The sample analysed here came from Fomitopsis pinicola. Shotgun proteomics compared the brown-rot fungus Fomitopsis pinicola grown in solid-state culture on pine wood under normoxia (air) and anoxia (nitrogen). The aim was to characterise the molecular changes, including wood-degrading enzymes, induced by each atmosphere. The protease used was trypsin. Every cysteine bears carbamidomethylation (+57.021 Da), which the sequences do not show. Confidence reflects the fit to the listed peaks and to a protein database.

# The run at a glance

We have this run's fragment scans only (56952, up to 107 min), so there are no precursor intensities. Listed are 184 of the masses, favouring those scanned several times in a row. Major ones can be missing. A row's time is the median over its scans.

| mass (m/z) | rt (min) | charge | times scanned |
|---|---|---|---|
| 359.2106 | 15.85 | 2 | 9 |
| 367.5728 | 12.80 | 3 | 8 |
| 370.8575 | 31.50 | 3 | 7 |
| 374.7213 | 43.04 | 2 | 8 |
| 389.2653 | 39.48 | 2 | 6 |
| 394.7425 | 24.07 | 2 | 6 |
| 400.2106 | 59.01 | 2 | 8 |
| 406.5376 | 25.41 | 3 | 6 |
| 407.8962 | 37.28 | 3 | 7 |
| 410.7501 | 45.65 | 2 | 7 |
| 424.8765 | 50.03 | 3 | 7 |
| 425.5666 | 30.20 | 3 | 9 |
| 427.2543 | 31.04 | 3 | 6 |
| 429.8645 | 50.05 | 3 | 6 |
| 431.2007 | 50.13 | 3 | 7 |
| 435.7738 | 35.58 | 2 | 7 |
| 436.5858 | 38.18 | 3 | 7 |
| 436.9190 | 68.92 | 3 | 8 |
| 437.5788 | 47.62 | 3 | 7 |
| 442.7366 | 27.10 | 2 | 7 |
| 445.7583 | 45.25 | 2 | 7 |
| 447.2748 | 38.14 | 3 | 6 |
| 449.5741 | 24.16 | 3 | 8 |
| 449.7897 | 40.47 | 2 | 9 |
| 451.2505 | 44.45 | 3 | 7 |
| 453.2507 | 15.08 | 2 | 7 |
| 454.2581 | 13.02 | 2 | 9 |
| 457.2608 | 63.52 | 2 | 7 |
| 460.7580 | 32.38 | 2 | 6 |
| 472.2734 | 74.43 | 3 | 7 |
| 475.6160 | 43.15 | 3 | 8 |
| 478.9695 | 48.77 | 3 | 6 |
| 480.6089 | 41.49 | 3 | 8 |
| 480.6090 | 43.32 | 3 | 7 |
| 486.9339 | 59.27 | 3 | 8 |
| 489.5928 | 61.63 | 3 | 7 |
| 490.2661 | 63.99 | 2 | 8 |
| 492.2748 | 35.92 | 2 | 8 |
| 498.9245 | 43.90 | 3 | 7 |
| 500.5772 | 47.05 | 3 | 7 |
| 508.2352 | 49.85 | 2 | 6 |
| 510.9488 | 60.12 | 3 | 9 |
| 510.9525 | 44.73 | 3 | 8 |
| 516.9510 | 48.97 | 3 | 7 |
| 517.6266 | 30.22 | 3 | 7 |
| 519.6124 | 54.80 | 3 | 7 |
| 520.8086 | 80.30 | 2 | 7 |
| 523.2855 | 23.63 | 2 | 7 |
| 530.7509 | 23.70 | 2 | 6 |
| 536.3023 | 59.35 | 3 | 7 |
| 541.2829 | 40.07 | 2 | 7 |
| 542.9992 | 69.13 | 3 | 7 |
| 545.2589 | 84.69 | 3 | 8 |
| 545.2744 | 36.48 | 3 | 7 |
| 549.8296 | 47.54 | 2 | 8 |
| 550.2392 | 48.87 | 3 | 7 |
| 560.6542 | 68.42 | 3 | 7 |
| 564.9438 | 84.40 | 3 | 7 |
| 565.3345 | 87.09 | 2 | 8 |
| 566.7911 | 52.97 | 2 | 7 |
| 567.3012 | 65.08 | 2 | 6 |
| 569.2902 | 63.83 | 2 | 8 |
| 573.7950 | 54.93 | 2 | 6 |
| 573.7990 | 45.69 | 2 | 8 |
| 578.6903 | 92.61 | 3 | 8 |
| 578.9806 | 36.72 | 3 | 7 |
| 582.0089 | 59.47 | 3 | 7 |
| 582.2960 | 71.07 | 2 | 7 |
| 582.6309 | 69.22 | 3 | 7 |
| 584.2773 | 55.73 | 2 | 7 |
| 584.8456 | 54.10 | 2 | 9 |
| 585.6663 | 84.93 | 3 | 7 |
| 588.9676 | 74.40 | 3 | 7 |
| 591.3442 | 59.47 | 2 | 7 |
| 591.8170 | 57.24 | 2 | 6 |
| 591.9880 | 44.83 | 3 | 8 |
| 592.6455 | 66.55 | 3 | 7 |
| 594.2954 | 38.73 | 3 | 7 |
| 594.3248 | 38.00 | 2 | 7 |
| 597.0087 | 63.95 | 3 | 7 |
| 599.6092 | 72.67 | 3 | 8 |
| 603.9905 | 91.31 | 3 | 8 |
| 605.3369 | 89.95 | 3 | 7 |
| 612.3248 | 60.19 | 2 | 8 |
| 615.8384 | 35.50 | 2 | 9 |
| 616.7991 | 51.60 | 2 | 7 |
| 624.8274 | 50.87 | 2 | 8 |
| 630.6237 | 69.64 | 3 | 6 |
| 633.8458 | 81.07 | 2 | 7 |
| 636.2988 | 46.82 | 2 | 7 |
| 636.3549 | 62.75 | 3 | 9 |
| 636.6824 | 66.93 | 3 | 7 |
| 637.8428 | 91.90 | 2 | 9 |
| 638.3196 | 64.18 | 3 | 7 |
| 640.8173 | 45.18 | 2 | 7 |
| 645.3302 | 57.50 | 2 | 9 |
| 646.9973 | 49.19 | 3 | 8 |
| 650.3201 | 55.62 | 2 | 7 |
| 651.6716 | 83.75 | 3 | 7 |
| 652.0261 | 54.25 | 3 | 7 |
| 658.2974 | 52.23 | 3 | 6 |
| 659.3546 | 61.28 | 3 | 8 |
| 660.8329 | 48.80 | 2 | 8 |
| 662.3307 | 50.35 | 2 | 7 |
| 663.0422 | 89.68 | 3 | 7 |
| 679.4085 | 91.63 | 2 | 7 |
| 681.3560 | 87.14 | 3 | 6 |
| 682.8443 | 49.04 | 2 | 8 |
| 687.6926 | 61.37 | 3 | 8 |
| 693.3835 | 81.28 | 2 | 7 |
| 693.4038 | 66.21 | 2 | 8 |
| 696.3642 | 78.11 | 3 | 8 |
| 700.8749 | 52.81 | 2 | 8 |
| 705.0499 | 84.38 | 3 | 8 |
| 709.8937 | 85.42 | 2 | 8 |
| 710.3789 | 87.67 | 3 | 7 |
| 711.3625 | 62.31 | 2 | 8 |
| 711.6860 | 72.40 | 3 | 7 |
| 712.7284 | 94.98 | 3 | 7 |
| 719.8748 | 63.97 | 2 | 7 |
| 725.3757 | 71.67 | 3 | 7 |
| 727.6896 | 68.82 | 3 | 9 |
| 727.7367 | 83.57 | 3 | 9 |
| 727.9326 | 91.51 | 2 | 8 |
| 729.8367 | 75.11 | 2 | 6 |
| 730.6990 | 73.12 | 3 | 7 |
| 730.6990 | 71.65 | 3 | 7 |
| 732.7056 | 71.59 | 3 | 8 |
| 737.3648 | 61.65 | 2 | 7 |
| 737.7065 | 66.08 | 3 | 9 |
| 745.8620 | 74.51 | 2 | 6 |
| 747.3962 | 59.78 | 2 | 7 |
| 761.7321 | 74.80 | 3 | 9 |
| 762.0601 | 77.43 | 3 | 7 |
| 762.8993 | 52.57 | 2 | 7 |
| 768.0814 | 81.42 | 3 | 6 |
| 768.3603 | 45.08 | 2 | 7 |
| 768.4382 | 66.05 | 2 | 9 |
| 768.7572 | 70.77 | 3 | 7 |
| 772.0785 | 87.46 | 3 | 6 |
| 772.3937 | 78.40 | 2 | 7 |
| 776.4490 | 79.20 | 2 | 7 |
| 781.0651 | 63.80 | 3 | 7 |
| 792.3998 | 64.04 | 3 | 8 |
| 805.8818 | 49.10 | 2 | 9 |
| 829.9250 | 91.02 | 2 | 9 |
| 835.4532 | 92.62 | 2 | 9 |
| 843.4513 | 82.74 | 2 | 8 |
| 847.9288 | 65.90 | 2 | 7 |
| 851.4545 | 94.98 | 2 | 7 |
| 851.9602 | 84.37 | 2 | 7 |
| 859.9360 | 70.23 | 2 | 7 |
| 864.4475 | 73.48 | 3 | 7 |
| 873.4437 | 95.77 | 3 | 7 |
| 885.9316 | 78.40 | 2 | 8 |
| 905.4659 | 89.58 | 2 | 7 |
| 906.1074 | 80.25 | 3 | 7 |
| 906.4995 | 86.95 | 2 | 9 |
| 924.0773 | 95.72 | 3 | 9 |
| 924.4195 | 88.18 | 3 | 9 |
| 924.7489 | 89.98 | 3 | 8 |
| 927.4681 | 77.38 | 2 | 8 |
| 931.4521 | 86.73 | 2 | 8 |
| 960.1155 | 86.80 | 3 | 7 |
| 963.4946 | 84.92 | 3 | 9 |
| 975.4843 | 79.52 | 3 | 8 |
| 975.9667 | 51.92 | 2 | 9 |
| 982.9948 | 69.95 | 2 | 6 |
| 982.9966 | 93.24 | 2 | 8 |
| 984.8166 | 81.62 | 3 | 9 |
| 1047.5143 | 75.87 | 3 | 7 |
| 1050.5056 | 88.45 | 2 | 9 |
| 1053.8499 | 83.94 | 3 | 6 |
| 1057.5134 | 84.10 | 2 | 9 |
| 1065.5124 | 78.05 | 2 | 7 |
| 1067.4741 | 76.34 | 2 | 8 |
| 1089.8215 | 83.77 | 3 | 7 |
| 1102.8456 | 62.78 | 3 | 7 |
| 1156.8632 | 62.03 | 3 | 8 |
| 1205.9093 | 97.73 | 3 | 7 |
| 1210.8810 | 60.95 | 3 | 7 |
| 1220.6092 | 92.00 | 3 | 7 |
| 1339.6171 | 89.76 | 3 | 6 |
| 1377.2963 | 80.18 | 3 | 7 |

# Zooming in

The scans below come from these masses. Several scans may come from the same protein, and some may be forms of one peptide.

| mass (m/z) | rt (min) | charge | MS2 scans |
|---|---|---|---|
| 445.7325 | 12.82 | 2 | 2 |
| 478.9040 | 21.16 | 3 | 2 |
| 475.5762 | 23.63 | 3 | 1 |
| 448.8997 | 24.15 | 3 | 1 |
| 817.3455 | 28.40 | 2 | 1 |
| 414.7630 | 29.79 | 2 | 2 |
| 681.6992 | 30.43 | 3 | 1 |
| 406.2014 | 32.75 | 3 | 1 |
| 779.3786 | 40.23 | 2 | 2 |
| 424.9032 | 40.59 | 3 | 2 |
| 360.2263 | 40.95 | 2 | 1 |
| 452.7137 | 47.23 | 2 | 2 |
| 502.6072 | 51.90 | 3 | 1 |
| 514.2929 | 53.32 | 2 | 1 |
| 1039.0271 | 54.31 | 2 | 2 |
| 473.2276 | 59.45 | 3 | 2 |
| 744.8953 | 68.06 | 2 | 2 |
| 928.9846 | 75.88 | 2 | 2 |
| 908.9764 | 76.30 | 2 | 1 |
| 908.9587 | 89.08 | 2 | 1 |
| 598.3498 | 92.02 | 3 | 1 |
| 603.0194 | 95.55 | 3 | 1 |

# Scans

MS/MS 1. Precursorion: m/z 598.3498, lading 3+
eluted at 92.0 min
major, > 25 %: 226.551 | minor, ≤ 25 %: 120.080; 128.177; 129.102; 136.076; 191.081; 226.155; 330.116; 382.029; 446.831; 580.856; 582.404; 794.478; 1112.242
Hits: {"YWLGLPVGLPDLPKPK": 0.60}
Matched peaks:
ion	m/z
y1-18	129.102
immonium Y	136.076
y2-18	226.155
y11^2	580.856
y5	582.404
y7	794.478

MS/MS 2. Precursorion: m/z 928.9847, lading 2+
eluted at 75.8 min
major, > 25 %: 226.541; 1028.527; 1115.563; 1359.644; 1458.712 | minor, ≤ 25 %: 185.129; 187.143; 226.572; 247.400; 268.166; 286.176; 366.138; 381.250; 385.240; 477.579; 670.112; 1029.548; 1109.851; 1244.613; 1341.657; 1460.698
Hits: {"ALTIVDESPDLASAVEAR": 0.90}
Matched peaks:
ion	m/z
b2	185.129
b3-18	268.166
b3	286.176
b4-18	381.250
y10	1028.527
y11	1115.563
y12	1244.613
y13	1359.644
y14	1458.712

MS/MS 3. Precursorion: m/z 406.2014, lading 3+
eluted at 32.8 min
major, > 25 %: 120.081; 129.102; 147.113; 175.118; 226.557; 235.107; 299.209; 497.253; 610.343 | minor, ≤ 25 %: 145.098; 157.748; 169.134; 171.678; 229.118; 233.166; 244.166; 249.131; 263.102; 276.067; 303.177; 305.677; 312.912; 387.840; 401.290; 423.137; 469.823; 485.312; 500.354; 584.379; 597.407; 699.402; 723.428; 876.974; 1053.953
Hits: {"ACDFLLGHQR": 0.99}
Matched peaks:
ion	m/z
immonium F	120.081
y1	175.118
y4^2	249.131
y2	303.177
y5^2	305.677
y4	497.253
y5	610.343
y6	723.428

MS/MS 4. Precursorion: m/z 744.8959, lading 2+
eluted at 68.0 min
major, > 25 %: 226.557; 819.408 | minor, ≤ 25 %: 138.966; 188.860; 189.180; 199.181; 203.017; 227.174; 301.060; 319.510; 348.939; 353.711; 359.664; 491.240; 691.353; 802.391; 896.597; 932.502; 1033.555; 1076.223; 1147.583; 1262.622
Hits: {"LLDNTIQSLGQMR": 0.99}
Matched peaks:
ion	m/z
a2	199.181
b2	227.174
y4	491.240
y6	691.353
y7-17	802.391
y7	819.408
y8	932.502
y9	1033.555
y10	1147.583
y11	1262.622

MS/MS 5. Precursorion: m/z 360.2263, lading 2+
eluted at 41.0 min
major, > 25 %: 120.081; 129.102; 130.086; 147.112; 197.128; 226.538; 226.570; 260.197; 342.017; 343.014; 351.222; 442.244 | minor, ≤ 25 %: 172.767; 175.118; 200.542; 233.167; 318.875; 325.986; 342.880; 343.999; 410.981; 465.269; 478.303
Hits: no peptide assigned

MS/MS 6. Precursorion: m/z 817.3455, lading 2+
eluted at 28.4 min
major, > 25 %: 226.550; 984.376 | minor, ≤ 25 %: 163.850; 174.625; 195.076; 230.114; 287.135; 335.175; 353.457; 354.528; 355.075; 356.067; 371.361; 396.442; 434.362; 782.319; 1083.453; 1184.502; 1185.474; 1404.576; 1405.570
Hits: {"TQGYTVSDCTGEGMK": 0.99}
Matched peaks:
ion	m/z
b2	230.114
b3	287.135
y3	335.175
y7	782.319
y9	984.376
y10	1083.453
y11	1184.502
y13	1404.576
y13 13C	1405.570

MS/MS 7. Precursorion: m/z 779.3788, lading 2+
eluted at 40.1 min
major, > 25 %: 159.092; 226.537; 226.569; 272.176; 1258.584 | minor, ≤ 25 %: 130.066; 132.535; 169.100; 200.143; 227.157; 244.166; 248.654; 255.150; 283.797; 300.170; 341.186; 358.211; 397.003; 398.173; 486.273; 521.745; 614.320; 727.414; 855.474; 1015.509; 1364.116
Hits: {"WLDQCQIQQNPK": 0.99}
Matched peaks:
ion	m/z
immonium W	159.092
y2	244.166
a2	272.176
b2	300.170
y3-17	341.186
y3	358.211
y4	486.273
y5	614.320
y6	727.414
y7	855.474
y8	1015.509
y10	1258.584

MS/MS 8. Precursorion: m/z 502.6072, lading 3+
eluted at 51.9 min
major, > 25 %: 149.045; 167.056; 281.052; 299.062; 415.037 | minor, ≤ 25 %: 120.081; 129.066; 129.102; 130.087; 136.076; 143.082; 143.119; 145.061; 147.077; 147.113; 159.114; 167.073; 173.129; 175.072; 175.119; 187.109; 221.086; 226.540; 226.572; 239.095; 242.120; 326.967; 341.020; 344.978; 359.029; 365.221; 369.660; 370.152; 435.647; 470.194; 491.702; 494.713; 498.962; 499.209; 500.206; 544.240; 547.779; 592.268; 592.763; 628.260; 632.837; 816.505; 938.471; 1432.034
Hits: {"AAVGIYSDAVDRLR": 0.90}
Matched peaks:
ion	m/z
immonium Y	136.076
b2	143.082
y1	175.119
y6^2	365.221
y9^2	547.779
y11^2	632.837

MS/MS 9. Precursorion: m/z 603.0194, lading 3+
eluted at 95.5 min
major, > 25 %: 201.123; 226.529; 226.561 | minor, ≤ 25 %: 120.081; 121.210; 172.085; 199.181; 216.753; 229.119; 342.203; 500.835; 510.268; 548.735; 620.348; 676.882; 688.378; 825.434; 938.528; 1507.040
Hits: {"DLLLISTLLHQSQAVR": 0.90}
Matched peaks:
ion	m/z
a2	201.123
b2	229.119
b3	342.203
y11^2	620.348
y12^2	676.882
y6	688.378
y7	825.434
y8	938.528

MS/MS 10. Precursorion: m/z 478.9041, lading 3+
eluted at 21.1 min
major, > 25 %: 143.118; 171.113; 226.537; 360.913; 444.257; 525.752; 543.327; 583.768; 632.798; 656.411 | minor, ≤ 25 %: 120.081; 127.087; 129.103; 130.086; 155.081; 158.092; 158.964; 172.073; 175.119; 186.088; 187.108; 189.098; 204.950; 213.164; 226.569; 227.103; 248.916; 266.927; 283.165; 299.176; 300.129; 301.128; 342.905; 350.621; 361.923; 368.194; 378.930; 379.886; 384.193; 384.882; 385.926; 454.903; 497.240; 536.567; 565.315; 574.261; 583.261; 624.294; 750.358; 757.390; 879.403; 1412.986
Hits: {"AVVDGPESDAYRR": 0.99}
Matched peaks:
ion	m/z
int. GP-28	127.087
a2	143.118
int. GP	155.081
y1-17	158.092
b2	171.113
y1	175.119
int. PE	227.103
y4^2	283.165
y6^2	384.193
y8^2	497.240
y9^2	525.752
y4	565.315
y10-18^2	574.261
y10^2	583.261
y10^2 13C	583.768
y11^2	632.798
y6-17	750.358
Apparently also in the isolation window: GGGQIVPTAR, 2+, precursor 478.27. Ions: b3 172.073, b4 300.129, y4 444.257, y5 543.327, y6 656.411

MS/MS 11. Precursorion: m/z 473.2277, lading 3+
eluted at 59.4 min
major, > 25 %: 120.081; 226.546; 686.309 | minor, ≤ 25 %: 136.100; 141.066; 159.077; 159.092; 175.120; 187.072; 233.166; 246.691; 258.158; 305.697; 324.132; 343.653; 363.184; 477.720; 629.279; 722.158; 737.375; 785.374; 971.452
Hits: {"ADFLWVGHEGMR": 0.99}
Matched peaks:
ion	m/z
immonium F	120.081
a2	159.077
immonium W	159.092
y1	175.120
b2	187.072
int. GHE	324.132
y6^2	343.653
y3	363.184
y8-17^2	477.720
y5	629.279
y6	686.309
y7	785.374
y8	971.452

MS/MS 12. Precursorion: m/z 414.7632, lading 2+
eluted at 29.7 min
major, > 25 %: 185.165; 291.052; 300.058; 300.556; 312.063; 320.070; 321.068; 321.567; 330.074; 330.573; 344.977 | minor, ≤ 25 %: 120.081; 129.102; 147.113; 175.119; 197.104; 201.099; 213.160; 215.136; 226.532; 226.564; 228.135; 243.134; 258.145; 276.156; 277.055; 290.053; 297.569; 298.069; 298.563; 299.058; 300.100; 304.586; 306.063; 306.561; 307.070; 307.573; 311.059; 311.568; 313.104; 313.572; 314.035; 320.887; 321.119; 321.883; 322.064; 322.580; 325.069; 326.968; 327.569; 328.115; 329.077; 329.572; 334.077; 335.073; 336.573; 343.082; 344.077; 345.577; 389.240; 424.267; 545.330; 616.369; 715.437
Hits: {"IVAGVLEK": 0.90}
Matched peaks:
ion	m/z
y1-18	129.102
y1	147.113
a2	185.165
b2	213.160
y2-18	258.145
y2	276.156
y3	389.240
y5	545.330
y6	616.369
y7	715.437

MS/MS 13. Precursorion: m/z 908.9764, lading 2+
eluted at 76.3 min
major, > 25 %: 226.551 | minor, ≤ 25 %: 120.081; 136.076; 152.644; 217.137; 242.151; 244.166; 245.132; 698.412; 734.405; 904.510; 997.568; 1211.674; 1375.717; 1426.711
Hits: {"LQNSYDVDAIVANVAPK": 0.90}
Matched peaks:
ion	m/z
immonium Y	136.076
b2	242.151
y2	244.166
y10	997.568
y12	1211.674

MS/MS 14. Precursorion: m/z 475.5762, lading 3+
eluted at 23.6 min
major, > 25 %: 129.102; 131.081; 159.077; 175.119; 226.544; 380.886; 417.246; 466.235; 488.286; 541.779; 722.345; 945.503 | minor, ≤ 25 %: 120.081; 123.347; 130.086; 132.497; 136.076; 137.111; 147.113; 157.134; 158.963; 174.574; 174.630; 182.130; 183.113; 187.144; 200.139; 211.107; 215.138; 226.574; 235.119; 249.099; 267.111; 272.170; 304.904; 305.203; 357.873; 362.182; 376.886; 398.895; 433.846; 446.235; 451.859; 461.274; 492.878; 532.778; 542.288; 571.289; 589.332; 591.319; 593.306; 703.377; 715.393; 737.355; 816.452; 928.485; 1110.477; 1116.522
Hits: {"SASPHELNTALER": 0.99}
Matched peaks:
ion	m/z
a2	131.081
b2	159.077
y1	175.119
y3	417.246
y4	488.286
y9-18^2	532.778
y9^2	541.779
y5	589.332
y6	703.377
b7	722.345
y7	816.452
y8-17	928.485
y8	945.503

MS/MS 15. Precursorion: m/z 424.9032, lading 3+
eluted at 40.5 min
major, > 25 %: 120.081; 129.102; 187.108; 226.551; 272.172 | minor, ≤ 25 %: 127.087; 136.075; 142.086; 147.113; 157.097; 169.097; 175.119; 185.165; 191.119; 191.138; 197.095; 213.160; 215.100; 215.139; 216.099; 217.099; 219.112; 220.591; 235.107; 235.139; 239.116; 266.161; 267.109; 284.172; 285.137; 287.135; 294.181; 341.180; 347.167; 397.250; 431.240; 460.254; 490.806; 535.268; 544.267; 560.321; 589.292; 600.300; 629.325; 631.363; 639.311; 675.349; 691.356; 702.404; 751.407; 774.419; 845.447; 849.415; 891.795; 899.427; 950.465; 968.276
Hits: {"VITNAVDYLHK": 0.99}
Matched peaks:
ion	m/z
y1-18	129.102
immonium Y	136.075
y1	147.113
a2	185.165
b2	213.160
y2-18	266.161
y2	284.172
y4	560.321
y5	675.349
y6	774.419
y7	845.447

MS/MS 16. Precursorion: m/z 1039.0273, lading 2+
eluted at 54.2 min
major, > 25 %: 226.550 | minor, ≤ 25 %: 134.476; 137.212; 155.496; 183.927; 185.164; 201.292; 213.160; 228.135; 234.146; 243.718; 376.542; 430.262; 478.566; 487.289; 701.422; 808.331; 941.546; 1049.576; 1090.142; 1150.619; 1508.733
Hits: {"LVVQEDENTGYQTLGPVSK": 0.90}
Matched peaks:
ion	m/z
a2	185.164
b2	213.160
y2	234.146
y4	430.262
y5	487.289
y7	701.422
y10	1049.576
y11	1150.619
y14	1508.733

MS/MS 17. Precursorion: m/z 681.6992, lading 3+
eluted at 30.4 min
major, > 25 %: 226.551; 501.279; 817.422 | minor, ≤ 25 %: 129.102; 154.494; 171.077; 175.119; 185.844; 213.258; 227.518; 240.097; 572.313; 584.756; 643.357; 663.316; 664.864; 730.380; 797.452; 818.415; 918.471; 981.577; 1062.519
Hits: {"KLVEAQQLAGSTSSAAPAGTR": 0.90}
Matched peaks:
ion	m/z
y1	175.119
y5	501.279
y6	572.313
y7	643.357
y8	730.380
b7	797.452
y9	817.422
y10	918.471
b9	981.577
y12	1062.519

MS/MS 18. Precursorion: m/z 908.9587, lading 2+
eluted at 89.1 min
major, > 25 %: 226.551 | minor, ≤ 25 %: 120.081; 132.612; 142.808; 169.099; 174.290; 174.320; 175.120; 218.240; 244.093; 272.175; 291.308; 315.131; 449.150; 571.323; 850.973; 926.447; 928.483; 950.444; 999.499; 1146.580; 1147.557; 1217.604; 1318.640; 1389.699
Hits: {"DQALATAFADEIGPEIR": 0.99}
Matched peaks:
ion	m/z
immonium F	120.081
y1	175.120
b2	244.093
b3	315.131
y5	571.323
y8	928.483
y9	999.499
y10	1146.580
y11	1217.604
y12	1318.640
y13	1389.699

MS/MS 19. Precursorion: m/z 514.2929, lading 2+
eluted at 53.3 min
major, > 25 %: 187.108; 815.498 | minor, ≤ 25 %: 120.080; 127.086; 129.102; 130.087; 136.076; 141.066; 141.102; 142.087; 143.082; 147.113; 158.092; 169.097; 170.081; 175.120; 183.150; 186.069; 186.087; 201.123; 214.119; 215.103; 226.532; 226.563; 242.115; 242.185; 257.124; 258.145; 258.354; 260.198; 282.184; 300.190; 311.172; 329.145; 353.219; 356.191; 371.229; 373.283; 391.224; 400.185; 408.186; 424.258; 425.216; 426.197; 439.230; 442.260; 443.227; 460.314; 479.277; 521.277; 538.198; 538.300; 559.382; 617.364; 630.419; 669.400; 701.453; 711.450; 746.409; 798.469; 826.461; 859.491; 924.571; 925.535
Hits: {"APLEDTLLR": 0.90}
Matched peaks:
ion	m/z
a2	141.102
y1-17	158.092
b2	169.097
y1	175.120
b3	282.184
y5	617.364
y6	746.409
y7	859.491

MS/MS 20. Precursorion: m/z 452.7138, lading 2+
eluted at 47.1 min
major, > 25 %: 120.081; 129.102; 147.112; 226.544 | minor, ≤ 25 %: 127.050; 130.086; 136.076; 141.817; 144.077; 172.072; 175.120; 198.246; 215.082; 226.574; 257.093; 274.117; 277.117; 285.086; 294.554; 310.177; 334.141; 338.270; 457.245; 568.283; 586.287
Hits: {"NGFEFYK": 0.99}
Matched peaks:
ion	m/z
immonium F	120.081
y1-18	129.102
y1-17	130.086
immonium Y	136.076
a2	144.077
y1	147.112
b2	172.072
int. FE	277.117
y2	310.177
int. GFE	334.141
y3	457.245
y4-18	568.283
y4	586.287

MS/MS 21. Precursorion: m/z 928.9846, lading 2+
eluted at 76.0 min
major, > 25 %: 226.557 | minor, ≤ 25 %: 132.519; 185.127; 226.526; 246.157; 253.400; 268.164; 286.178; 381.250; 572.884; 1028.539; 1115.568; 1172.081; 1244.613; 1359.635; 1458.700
Same precursor as scan 2 and at about the same time. The peaks in common include that scan's b2, b3, y10, y11, y12, y13 and y14.
Hits: {"ALTIVDESPDLASAVEAR": 0.90}
Matched peaks:
ion	m/z
b2	185.127
y2	246.157
b3-18	268.164
b3	286.178
b4-18	381.250
y10	1028.539
y11	1115.568
y12	1244.613
y13	1359.635
y14	1458.700

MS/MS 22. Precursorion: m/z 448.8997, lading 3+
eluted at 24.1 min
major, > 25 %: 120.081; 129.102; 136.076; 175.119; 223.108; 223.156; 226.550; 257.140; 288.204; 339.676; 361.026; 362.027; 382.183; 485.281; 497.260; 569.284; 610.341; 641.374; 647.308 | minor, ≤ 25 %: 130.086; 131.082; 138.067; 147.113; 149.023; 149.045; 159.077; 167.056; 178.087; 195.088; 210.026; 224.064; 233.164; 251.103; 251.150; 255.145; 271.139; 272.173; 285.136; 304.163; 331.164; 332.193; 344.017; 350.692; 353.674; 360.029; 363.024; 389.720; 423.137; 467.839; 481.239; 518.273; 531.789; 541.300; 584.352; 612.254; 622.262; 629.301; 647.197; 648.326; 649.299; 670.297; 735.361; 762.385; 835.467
Compared with scan 3, this peptide measures about 128.09 Da heavier. The peaks in common include that scan's y1, y4 and y5.
Hits: {"KACDFLLGHQR": 0.90}
Matched peaks:
ion	m/z
immonium F	120.081
y1	175.119
y4	497.260
y5	610.341
b5	622.262
b6	735.361
Apparently also in the isolation window: HFLNGHGVNVPR, 3+, precursor 449.57. Ions: y2 272.173, b2 285.136, y4 485.281, b5 569.284, y5 584.352, y6 641.374

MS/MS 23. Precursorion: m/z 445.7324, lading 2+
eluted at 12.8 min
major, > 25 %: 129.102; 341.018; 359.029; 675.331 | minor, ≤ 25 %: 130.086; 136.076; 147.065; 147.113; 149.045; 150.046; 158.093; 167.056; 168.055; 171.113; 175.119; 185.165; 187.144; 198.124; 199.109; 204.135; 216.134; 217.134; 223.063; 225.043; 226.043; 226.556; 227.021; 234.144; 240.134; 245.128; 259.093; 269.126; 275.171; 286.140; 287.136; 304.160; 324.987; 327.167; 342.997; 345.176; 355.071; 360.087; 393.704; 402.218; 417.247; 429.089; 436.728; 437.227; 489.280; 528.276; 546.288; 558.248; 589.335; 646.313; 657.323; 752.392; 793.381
Hits: {"TKDEIER": 0.25, "TKDELER": 0.25}
These differ only by I and L, which have the same mass.
Matched peaks for the first candidate:
ion	m/z
y1-17	158.093
y1	175.119
y2-17	287.136
y2	304.160
b3-18	327.167
b3	345.176
y3	417.247
p-18^2	436.728
y4-18	528.276
y4	546.288

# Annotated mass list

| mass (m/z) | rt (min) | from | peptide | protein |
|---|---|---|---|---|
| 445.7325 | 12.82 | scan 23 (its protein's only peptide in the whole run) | TKDEIER (only a guess) | Krr1-domain-containing protein (A0A165LUZ7), if the peptide is right (rests on one peptide) |
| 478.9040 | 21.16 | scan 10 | AVVDGPESDAYRR | Terpene cyclase/mutase family member (S8FHP1) |
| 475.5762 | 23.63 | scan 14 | SASPHELNTALER | aldehyde dehydrogenase (NAD(+)) (S8E0X2) |
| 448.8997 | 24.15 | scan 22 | KACDFLLGHQR | Terpene cyclase/mutase family member (S8FHP1) |
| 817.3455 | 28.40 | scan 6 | TQGYTVSDCTGEGMK | Terpene cyclase/mutase family member (S8FHP1) |
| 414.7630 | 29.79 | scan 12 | IVAGVLEK | aldehyde dehydrogenase (NAD(+)) (S8E0X2) |
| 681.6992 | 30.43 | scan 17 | KLVEAQQLAGSTSSAAPAGTR | Signal recognition particle subunit SRP68 (S8FI71) |
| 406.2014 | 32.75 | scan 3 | ACDFLLGHQR | Terpene cyclase/mutase family member (S8FHP1) |
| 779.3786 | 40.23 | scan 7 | WLDQCQIQQNPK | Terpene cyclase/mutase family member (S8FHP1) |
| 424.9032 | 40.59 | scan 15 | VITNAVDYLHK | Terpene cyclase/mutase family member (S8FHP1) |
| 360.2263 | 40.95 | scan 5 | unknown | - |
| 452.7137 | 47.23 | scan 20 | NGFEFYK | Terpene cyclase/mutase family member (S8FHP1) |
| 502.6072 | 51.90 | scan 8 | AAVGIYSDAVDRLR | aldehyde dehydrogenase (NAD(+)) (S8E0X2) |
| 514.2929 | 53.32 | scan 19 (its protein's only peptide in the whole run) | APLEDTLLR | Protein-S-isoprenylcysteine O-methyltransferase (S8EBA3) (rests on one peptide) |
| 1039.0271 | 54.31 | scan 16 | LVVQEDENTGYQTLGPVSK | Terpene cyclase/mutase family member (S8FHP1) |
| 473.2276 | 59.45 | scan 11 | ADFLWVGHEGMR | Terpene cyclase/mutase family member (S8FHP1) |
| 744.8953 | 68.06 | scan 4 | LLDNTIQSLGQMR | Signal recognition particle subunit SRP68 (S8FI71) |
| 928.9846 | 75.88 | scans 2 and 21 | ALTIVDESPDLASAVEAR | Signal recognition particle subunit SRP68 (S8FI71) |
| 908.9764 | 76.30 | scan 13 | LQNSYDVDAIVANVAPK | Signal recognition particle subunit SRP68 (S8FI71) |
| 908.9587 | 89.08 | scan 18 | DQALATAFADEIGPEIR | Signal recognition particle subunit SRP68 (S8FI71) |
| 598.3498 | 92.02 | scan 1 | YWLGLPVGLPDLPKPK (uncertain) | Terpene cyclase/mutase family member (S8FHP1), if the peptide is right |
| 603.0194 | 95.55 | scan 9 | DLLLISTLLHQSQAVR | Signal recognition particle subunit SRP68 (S8FI71) |

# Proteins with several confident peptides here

- Scans 2, 4, 9, 13, 17, 18 and 21: 6 peptides of Signal recognition particle subunit SRP68 (FOMPIDRAFT_1051844, S8FI71, Fomitopsis schrenkii). These scans cover residues 202-218, 226-242, 355-375, 396-411 and 438-468 of its 647 residues.
- Scans 3, 6, 7, 10, 11, 15, 16, 20 and 22: 9 peptides of Terpene cyclase/mutase family member (FOMPIDRAFT_1023482, S8FHP1, Fomitopsis schrenkii). These scans cover residues 80-86, 324-342, 350-362, 368-379, 419-430, 450-464, 561-571 and 613-623 of its 748 residues. Scan 1 may belong here too.
- Scans 8, 12 and 14: 3 peptides of aldehyde dehydrogenase (NAD(+)) (FOMPIDRAFT_1037244, S8E0X2, Fomitopsis schrenkii). These scans cover residues 71-83, 222-229 and 365-378 of its 538 residues.